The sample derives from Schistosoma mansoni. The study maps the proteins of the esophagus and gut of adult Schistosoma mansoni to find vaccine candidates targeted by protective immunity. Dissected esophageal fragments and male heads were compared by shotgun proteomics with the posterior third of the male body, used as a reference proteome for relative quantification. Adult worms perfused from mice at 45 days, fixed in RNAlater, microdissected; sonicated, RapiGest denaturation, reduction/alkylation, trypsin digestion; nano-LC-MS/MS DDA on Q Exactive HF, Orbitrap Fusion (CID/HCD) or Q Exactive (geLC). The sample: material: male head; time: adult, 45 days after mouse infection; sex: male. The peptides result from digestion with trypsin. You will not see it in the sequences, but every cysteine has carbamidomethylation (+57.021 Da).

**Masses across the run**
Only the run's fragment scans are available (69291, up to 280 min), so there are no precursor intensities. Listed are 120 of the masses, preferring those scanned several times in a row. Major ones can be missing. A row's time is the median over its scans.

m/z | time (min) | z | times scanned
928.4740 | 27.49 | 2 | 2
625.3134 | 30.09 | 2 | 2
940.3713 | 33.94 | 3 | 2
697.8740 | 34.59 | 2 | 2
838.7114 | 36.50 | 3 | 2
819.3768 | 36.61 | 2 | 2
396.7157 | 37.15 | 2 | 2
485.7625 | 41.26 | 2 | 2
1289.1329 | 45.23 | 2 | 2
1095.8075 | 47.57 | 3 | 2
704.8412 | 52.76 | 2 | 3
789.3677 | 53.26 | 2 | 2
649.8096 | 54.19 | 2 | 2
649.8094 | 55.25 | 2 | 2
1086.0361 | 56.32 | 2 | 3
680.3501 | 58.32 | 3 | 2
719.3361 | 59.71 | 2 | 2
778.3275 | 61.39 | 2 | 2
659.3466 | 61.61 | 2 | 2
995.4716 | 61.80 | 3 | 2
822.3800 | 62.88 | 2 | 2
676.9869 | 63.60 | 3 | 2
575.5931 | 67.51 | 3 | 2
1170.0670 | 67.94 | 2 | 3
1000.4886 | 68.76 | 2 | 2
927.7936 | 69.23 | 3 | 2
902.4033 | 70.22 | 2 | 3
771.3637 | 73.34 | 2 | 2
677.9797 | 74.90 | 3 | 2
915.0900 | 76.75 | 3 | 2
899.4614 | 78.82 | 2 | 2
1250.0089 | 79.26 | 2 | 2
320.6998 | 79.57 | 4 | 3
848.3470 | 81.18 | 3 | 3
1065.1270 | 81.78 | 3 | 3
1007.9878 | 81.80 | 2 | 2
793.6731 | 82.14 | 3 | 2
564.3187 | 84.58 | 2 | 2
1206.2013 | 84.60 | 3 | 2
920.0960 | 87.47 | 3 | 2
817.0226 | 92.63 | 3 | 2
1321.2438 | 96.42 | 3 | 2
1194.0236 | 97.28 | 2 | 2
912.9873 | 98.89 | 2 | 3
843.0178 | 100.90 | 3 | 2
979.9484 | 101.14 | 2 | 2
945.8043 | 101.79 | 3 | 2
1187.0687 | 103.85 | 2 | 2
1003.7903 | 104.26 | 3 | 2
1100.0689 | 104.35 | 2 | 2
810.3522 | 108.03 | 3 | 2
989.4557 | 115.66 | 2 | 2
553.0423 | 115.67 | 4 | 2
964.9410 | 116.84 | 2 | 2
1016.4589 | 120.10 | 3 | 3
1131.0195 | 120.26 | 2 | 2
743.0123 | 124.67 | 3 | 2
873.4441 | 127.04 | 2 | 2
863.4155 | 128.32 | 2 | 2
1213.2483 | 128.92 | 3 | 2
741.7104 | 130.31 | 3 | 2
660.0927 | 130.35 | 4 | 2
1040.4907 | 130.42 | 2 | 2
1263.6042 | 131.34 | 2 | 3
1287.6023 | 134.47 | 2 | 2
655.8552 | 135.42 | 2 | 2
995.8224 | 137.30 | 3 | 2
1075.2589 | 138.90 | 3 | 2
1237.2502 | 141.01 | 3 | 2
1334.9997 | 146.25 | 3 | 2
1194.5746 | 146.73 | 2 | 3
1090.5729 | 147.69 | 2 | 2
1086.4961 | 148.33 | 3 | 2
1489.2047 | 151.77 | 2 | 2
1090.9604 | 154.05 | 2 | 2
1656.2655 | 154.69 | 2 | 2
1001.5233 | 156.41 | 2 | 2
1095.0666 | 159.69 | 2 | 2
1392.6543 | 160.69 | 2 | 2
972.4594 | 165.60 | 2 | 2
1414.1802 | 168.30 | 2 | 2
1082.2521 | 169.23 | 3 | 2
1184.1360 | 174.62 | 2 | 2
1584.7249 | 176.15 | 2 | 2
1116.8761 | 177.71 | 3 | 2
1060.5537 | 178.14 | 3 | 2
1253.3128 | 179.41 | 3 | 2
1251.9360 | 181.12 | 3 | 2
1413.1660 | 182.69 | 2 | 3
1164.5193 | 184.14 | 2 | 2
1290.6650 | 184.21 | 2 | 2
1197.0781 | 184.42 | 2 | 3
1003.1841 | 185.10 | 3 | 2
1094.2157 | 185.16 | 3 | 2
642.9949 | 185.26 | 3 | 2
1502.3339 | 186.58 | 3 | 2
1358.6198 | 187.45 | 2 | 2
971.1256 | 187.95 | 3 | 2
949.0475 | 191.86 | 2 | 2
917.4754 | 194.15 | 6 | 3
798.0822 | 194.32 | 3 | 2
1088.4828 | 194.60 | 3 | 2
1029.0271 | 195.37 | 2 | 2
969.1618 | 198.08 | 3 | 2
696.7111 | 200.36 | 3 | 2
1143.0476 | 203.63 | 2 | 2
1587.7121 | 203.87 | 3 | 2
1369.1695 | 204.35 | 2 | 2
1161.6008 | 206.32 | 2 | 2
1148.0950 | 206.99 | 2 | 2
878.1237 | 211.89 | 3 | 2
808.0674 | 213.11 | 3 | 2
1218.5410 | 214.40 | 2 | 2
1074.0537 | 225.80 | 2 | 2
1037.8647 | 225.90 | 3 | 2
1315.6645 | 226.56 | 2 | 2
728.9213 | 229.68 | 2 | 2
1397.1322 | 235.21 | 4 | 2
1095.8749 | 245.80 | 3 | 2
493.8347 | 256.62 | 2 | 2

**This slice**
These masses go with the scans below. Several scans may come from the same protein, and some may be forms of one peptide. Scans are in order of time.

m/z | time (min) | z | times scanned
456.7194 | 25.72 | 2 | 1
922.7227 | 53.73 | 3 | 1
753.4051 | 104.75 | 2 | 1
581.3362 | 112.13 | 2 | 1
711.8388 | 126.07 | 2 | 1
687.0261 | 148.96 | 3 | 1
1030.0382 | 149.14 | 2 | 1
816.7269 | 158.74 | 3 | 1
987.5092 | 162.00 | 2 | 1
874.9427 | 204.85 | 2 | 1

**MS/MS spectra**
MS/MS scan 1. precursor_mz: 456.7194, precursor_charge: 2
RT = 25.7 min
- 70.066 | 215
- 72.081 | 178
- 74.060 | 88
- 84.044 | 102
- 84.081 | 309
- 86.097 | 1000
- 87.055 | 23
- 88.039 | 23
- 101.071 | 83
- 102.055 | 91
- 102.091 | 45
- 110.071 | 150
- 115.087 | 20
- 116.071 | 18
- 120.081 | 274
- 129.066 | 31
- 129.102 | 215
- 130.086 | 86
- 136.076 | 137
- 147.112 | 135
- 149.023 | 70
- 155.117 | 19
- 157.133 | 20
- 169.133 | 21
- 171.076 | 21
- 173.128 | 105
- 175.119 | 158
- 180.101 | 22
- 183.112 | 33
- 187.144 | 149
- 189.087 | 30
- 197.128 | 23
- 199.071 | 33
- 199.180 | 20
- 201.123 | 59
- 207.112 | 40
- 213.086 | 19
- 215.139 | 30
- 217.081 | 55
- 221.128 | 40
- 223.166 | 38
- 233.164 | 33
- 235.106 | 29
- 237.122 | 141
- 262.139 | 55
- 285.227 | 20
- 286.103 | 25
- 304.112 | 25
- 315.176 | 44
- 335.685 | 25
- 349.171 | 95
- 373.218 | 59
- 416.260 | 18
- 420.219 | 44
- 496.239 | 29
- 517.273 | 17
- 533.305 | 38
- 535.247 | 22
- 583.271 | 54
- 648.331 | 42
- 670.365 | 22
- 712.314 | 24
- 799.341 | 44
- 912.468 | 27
Proposed peptides: {"LSESFSDK": "high, 99%"}
From: Titin (A0A5K4F2F1)
Identified fragments: {"147.11": "y1 +K", "262.14": "y2 +D", "349.17": "y3 +S", "496.24": "y4 +F", "583.27": "y5 +S", "712.31": "y6 +E", "799.34": "y7 +S", "201.12": "b2 +LS", "129.10": "y1-H2O", "130.09": "y1-NH3", "183.11": "b2-H2O", "173.13": "a2", "286.10": "SES-H2O internal", "304.11": "SES internal", "84.04": "imm(E-H2O)", "84.08": "imm(K-NH3)", "86.10": "imm(L/I)", "88.04": "imm(D)", "102.06": "imm(E)", "120.08": "imm(F)"}

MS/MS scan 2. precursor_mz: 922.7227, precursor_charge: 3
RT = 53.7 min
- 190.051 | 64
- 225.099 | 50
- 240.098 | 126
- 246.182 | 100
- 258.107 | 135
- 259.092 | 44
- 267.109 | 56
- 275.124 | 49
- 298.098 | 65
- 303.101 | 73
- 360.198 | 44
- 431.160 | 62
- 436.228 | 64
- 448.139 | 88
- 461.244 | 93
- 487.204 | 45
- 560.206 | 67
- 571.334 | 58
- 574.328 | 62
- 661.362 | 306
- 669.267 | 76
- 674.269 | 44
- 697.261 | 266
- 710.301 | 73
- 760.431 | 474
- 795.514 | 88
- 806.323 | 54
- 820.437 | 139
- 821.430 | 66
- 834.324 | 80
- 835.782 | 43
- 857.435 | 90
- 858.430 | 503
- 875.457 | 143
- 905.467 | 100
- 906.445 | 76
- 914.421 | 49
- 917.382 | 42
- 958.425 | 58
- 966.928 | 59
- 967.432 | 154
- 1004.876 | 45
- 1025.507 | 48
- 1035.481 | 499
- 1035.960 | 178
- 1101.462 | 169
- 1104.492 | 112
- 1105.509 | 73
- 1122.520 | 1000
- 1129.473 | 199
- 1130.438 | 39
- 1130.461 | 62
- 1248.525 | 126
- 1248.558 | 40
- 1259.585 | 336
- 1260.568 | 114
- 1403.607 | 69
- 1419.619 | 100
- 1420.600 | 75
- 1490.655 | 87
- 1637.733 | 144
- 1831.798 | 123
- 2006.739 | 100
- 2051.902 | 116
Proposed peptides: {"(ac)-MEQEHHTGHFACHSCDVSLTGQR": "high, 99%"}
From: LIMPETin (B1AAM6)
Identified fragments: {"360.20": "y3 +GQR", "461.24": "y4 +T", "574.33": "y5 +L", "661.36": "y6 +S", "760.43": "y7 +V", "875.46": "y8 +D", "1035.48": "y9 +C", "1122.52": "y10 +S", "1259.59": "y11 +H", "1419.62": "y12 +C", "710.30": "y12^2+", "1490.66": "y13 +A", "1637.73": "y14 +F", "1831.80": "y16 +GH", "966.93": "y17^2+ +T", "303.10": "b2 +(ac)-ME", "431.16": "b3 +Q", "560.21": "b4 +E", "697.26": "b5 +H", "834.32": "b6 +H", "674.27": "b11^2+", "2006.74": "b16", "857.44": "y8-H2O", "858.43": "y8-NH3", "1104.49": "y10-H2O", "1105.51": "y10-NH3", "958.43": "y17-NH3^2+", "2051.90": "y18-H2O", "669.27": "a5", "806.32": "a6", "225.10": "HS internal", "240.10": "EQ-H2O internal", "258.11": "EQ internal", "267.11": "EH internal", "275.12": "HH internal", "298.10": "CH internal"}

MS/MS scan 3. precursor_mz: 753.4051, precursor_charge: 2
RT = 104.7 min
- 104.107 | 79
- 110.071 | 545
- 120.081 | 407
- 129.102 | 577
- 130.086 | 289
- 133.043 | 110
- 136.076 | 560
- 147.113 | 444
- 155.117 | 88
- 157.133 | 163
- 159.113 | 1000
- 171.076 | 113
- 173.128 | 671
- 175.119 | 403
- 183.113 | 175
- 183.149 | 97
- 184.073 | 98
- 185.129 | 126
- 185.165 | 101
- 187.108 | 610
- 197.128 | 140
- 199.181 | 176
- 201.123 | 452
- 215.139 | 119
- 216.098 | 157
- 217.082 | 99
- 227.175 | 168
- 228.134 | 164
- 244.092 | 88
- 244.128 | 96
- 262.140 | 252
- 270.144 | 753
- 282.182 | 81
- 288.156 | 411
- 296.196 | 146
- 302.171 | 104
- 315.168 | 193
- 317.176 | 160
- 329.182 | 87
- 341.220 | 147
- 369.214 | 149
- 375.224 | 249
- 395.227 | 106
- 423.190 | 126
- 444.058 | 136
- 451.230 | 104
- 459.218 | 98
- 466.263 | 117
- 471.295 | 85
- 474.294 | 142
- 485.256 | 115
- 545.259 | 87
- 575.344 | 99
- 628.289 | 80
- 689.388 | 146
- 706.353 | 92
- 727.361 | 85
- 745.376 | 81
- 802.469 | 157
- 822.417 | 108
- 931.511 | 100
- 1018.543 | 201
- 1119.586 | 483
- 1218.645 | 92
Proposed peptides: {"SVTVTSELNTVIDK": "high, 99%"}
From: Titin (A0A5K4F2F1)
Identified fragments: {"147.11": "y1 +K", "262.14": "y2 +D", "375.22": "y3 +I", "474.29": "y4 +V", "575.34": "y5 +T", "689.39": "y6 +N", "802.47": "y7 +L", "931.51": "y8 +E", "466.26": "y8^2+", "1018.54": "y9 +S", "1119.59": "y10 +T", "1218.65": "y11 +V", "187.11": "b2 +SV", "288.16": "b3 +T", "129.10": "y1-H2O", "130.09": "y1-NH3", "244.13": "y2-H2O", "270.14": "b3-H2O", "369.21": "b4-H2O", "159.11": "a2", "173.13": "VT-CO internal", "183.11": "VT-H2O internal", "201.12": "VT internal", "216.10": "NT internal", "217.08": "SE internal", "228.13": "LN internal", "302.17": "TVT internal", "315.17": "NTV internal", "329.18": "LNT internal"}

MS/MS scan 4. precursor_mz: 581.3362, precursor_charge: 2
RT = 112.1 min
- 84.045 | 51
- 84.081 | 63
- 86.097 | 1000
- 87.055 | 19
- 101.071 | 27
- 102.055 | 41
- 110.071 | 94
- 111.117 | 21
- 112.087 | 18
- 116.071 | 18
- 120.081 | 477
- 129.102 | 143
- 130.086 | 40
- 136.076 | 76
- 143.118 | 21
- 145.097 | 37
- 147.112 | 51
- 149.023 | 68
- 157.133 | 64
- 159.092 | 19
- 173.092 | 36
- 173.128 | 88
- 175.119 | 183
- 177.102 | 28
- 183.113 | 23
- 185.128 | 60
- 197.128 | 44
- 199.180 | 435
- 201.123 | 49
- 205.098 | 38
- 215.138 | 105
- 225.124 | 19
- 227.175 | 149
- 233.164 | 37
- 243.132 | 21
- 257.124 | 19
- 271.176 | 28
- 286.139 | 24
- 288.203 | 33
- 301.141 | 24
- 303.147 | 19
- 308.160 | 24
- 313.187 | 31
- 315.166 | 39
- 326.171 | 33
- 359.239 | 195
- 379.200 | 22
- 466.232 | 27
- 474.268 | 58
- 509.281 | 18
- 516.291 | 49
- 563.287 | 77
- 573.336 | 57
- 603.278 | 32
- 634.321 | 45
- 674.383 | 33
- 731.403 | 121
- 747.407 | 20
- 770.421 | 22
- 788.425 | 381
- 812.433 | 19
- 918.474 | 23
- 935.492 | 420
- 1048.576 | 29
Proposed peptides: {"LLFGGTVDAIR": "high, 99%"}
From: Trimeric intracellular cation channel type B (A0A3Q0KD79)
Identified fragments: {"175.12": "y1 +R", "288.20": "y2 +I", "359.24": "y3 +A", "474.27": "y4 +D", "573.34": "y5 +V", "674.38": "y6 +T", "731.40": "y7 +G", "788.43": "y8 +G", "935.49": "y9 +F", "1048.58": "y10 +L", "227.18": "b2 +LL", "271.18": "y2-NH3", "770.42": "y8-H2O", "918.47": "y9-NH3", "199.18": "a2", "157.13": "AI-CO internal", "173.13": "TV-CO internal", "177.10": "FG-CO internal", "183.11": "TV-H2O internal", "185.13": "AI internal", "201.12": "TV internal", "205.10": "FG internal", "286.14": "VDA internal", "315.17": "GGTV internal", "86.10": "imm(L/I)", "112.09": "imm(R-NH3)", "120.08": "imm(F)"}
Probably mixed in: EITALAPSTMK, charge 2, m/z 581.32; its peaks: y1 147.11, b2 243.13, y3 379.20, y4 466.23, y5 563.29, y6 634.32, y7 747.41

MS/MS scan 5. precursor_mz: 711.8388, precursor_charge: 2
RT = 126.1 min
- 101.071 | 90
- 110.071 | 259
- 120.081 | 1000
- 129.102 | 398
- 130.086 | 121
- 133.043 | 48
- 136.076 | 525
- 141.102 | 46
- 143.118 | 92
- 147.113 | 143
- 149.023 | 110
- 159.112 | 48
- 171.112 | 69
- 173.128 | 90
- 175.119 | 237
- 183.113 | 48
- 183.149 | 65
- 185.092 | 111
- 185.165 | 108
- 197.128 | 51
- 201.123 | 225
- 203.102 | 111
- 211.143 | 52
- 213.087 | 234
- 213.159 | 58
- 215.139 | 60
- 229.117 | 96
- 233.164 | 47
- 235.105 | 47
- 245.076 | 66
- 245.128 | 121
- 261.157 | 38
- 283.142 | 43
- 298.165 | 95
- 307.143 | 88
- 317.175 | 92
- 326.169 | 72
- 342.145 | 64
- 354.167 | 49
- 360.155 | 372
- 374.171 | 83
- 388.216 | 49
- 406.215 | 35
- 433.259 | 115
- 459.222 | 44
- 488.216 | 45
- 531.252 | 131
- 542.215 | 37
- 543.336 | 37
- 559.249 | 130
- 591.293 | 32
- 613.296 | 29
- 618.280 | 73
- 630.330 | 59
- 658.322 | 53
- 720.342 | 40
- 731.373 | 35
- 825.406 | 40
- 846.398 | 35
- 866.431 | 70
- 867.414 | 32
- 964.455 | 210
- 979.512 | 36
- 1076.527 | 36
Proposed peptides: {"DPFVPFENAVCK": "high, 99%"}
From: Trimeric intracellular cation channel type B (A0A3Q0KD79)
Identified fragments: {"147.11": "y1 +K", "307.14": "y2 +C", "406.22": "y3 +V", "591.29": "y5 +NA", "720.34": "y6 +E", "867.41": "y7 +F", "964.46": "y8 +P", "213.09": "b2 +DP", "360.16": "b3 +F", "459.22": "b4 +V", "129.10": "y1-H2O", "130.09": "y1-NH3", "342.15": "b3-H2O", "185.09": "a2", "374.17": "PFE internal", "488.22": "PFEN internal", "559.25": "PFENA internal", "658.32": "PFENAV internal", "120.08": "imm(F)", "133.04": "imm(C(cam))"}

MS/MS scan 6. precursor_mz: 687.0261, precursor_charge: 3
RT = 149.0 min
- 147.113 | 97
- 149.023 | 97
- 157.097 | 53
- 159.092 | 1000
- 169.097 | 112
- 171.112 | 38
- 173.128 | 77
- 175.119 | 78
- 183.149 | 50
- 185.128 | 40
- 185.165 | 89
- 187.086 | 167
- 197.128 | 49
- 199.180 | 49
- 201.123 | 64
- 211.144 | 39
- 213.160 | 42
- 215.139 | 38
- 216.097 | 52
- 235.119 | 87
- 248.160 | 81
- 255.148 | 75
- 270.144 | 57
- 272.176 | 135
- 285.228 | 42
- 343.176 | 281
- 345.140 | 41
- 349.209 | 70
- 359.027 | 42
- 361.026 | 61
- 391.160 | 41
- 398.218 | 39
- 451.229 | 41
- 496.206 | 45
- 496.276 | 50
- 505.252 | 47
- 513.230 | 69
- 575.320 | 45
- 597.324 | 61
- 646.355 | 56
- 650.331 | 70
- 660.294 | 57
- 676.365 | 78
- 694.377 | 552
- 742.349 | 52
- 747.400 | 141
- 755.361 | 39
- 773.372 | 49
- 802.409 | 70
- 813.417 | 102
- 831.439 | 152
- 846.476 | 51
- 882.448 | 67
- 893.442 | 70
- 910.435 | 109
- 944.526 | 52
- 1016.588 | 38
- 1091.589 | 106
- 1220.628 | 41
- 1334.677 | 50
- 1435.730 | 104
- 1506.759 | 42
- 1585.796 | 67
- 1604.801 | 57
Proposed peptides: {"GVWLPATNEFLHPTFTTK": "high, 99%"}
From: Trimeric intracellular cation channel type B (A0A3Q0KD79)
Identified fragments: {"147.11": "y1 +K", "248.16": "y2 +T", "349.21": "y3 +T", "496.28": "y4 +F", "597.32": "y5 +T", "694.38": "y6 +P", "831.44": "y7 +H", "944.53": "y8 +L", "1091.59": "y9 +F", "1220.63": "y10 +E", "1334.68": "y11 +N", "1435.73": "y12 +T", "1506.76": "y13 +A", "802.41": "y14^2+ +P", "157.10": "b2 +GV", "343.18": "b3 +W", "676.37": "y6-H2O", "1585.80": "y14-H2O", "169.10": "PA internal", "183.15": "LP-CO internal", "211.14": "LP internal", "216.10": "TN internal", "235.12": "HP internal", "270.14": "PAT internal", "345.14": "TNE internal", "391.16": "NEF internal", "398.22": "FLH internal", "513.23": "PATNE internal", "660.29": "PATNEF internal", "159.09": "imm(W)"}

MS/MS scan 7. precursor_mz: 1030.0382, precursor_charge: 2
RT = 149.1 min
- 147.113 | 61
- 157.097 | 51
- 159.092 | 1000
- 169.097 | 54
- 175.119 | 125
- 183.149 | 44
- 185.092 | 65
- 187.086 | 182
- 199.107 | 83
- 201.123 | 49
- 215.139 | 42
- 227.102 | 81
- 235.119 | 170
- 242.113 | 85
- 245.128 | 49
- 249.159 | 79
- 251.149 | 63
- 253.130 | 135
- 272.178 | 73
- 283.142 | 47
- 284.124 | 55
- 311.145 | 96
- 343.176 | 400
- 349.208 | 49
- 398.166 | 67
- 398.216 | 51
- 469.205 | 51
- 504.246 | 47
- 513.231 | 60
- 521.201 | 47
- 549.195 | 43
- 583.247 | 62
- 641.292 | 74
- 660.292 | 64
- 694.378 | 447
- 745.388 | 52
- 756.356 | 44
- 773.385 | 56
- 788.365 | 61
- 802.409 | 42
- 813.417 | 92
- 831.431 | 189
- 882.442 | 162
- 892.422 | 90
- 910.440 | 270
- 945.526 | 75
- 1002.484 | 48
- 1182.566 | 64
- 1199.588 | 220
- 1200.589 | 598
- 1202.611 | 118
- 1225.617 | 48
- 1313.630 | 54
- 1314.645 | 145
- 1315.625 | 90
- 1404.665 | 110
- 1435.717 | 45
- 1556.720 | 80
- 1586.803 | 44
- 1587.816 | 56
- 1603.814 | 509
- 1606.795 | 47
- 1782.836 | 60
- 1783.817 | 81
Same neutral mass as scan 6, at another charge and at about the same time. Shared peaks include scan 6's b2, b3, y1, y3, y6, y7, y12 and y14^2+.
Proposed peptides: {"GVWLPATNEFLHPTFTTK": "fairly high, 90%"}
From: Trimeric intracellular cation channel type B (A0A3Q0KD79)
Identified fragments: {"147.11": "y1 +K", "349.21": "y3 +TT", "694.38": "y6 +PTF", "831.43": "y7 +H", "1435.72": "y12", "1603.81": "y14 +PA", "802.41": "y14^2+", "157.10": "b2 +GV", "343.18": "b3 +W", "813.42": "y7-H2O", "1202.61": "y10-H2O", "169.10": "PA internal", "199.11": "PT internal", "235.12": "HP internal", "251.15": "LH internal", "398.22": "FLH internal", "504.25": "NEFL internal", "513.23": "PATNE internal", "159.09": "imm(W)"}

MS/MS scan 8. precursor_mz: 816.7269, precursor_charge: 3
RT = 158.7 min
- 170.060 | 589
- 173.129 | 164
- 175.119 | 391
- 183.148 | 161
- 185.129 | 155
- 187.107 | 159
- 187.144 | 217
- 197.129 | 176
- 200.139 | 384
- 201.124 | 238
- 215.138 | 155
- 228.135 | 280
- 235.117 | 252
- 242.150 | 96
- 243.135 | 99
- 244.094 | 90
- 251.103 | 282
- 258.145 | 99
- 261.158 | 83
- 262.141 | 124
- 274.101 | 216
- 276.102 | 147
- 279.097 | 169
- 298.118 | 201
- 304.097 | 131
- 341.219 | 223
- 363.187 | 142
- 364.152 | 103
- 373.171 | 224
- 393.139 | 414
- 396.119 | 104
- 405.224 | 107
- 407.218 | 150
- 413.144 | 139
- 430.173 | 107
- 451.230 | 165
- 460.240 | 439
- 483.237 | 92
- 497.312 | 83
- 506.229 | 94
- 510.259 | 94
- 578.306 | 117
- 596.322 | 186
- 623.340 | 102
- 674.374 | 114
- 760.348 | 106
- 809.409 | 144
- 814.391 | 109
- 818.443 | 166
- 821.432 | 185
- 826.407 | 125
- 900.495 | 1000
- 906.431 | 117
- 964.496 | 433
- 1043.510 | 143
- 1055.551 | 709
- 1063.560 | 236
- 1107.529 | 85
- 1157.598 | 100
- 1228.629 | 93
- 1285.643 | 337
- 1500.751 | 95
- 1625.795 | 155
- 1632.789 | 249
Proposed peptides: {"WQDVSADFTITEPHFTLPTDK": "fairly high, 90%"}
From: Titin (A0A5K4F2F1)
Identified fragments: {"262.14": "y2 +DK", "363.19": "y3 +T", "460.24": "y4 +P", "674.37": "y6 +TL", "821.43": "y7 +F", "1055.55": "y9 +PH", "1285.64": "y11 +TE", "430.17": "b3 +WQD", "1043.51": "b18^2+", "298.12": "b2-NH3", "413.14": "b3-NH3", "258.15": "VSA internal", "274.10": "SAD internal", "364.15": "DFT internal", "373.17": "DVSA internal", "483.24": "PHFT internal", "596.32": "PHFTL internal"}

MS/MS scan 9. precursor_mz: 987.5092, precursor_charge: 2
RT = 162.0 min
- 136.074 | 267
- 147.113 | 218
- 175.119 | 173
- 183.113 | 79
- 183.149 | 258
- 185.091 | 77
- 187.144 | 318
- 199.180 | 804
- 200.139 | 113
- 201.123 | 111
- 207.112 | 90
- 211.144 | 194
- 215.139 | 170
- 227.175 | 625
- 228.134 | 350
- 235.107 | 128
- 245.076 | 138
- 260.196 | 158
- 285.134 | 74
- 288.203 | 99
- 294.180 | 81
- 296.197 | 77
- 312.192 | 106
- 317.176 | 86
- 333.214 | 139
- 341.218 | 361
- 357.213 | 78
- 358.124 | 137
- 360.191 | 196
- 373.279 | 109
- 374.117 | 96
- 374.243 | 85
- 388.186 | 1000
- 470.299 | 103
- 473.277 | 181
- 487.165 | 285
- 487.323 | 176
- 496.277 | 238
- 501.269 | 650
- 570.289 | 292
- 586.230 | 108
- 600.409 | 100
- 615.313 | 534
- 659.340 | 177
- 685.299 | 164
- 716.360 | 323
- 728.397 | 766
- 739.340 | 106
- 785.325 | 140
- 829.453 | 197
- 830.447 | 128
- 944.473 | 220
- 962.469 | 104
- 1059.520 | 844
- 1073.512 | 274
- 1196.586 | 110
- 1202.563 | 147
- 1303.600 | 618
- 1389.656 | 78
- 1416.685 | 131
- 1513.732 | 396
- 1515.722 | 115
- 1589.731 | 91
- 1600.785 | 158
Proposed peptides: {"IIFSPLTEEDLGYYSVK": "high, 99%"}
From: Titin (A0A5K4F2F1)
Identified fragments: {"147.11": "y1 +K", "333.21": "y3 +SV", "496.28": "y4 +Y", "659.34": "y5 +Y", "716.36": "y6 +G", "829.45": "y7 +L", "944.47": "y8 +D", "1073.51": "y9 +E", "1202.56": "y10 +E", "1303.60": "y11 +T", "1416.69": "y12 +L", "1513.73": "y13 +P", "1600.79": "y14 +S", "227.18": "b2 +II", "374.24": "b3 +F", "199.18": "a2", "294.18": "PLT-H2O internal", "312.19": "PLT internal", "374.12": "EED internal", "685.30": "PLTEED internal", "136.07": "imm(Y)"}

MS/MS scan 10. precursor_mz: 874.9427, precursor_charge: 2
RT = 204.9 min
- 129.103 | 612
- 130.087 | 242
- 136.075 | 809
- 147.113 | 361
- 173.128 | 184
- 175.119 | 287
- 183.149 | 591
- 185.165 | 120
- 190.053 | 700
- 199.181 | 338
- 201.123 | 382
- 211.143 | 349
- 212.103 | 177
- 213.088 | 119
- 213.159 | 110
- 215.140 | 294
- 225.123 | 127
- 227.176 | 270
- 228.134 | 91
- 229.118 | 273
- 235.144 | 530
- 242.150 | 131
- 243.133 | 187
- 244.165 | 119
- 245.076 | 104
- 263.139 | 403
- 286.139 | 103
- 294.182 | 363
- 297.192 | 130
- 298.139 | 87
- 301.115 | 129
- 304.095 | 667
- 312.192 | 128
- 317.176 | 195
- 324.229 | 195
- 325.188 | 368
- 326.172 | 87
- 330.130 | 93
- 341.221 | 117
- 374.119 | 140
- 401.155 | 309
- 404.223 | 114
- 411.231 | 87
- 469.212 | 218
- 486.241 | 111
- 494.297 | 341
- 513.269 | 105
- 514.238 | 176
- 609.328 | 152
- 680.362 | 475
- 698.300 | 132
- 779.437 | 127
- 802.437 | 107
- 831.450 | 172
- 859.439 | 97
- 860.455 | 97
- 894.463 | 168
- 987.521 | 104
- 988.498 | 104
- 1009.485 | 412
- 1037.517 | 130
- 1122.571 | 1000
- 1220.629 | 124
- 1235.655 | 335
Proposed peptides: {"(ac)-M(ox)NPIIIDDVADSLFK": "high, 99%"}
From: Trimeric intracellular cation channel type B (A0A3Q0KD79)
Identified fragments: {"147.11": "y1 +K", "294.18": "y2 +F", "494.30": "y4 +SL", "609.33": "y5 +D", "680.36": "y6 +A", "779.44": "y7 +V", "894.46": "y8 +D", "1009.49": "y9 +D", "1122.57": "y10 +I", "1235.66": "y11 +I", "190.05": "b1 +(ac)-M(ox)", "304.10": "b2 +N", "401.16": "b3 +P", "514.24": "b4 +I", "129.10": "y1-H2O", "130.09": "y1-NH3", "486.24": "a4", "286.14": "DVA internal", "324.23": "PII internal", "325.19": "NPI internal", "330.13": "DDV internal"}

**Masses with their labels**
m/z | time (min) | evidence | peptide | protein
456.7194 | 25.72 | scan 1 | LSESFSDK | Titin (A0A5K4F2F1)
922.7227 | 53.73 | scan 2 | (ac)-MEQEHHTGHFACHSCDVSLTGQR | LIMPETin (B1AAM6)
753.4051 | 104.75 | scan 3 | SVTVTSELNTVIDK | Titin (A0A5K4F2F1)
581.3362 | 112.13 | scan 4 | LLFGGTVDAIR | Trimeric intracellular cation channel type B (A0A3Q0KD79)
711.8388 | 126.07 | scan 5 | DPFVPFENAVCK | Trimeric intracellular cation channel type B (A0A3Q0KD79)
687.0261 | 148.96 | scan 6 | GVWLPATNEFLHPTFTTK | Trimeric intracellular cation channel type B (A0A3Q0KD79)
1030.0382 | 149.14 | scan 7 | GVWLPATNEFLHPTFTTK | Trimeric intracellular cation channel type B (A0A3Q0KD79)
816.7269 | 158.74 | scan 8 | WQDVSADFTITEPHFTLPTDK | Titin (A0A5K4F2F1)
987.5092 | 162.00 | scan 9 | IIFSPLTEEDLGYYSVK | Titin (A0A5K4F2F1)
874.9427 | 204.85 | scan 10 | (ac)-M(ox)NPIIIDDVADSLFK | Trimeric intracellular cation channel type B (A0A3Q0KD79)

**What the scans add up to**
- Scans 1, 3, 8 and 9: 4 peptides of Titin (A0A5K4F2F1). These scans cover residues 186-202, 272-292, 834-841 and 987-1000 of its 1078 residues.
- Scans 4, 5, 6, 7 and 10: 4 peptides of Trimeric intracellular cation channel type B (A0A3Q0KD79). These scans cover residues 1-15, 171-188 and 234-256 of its 339 residues.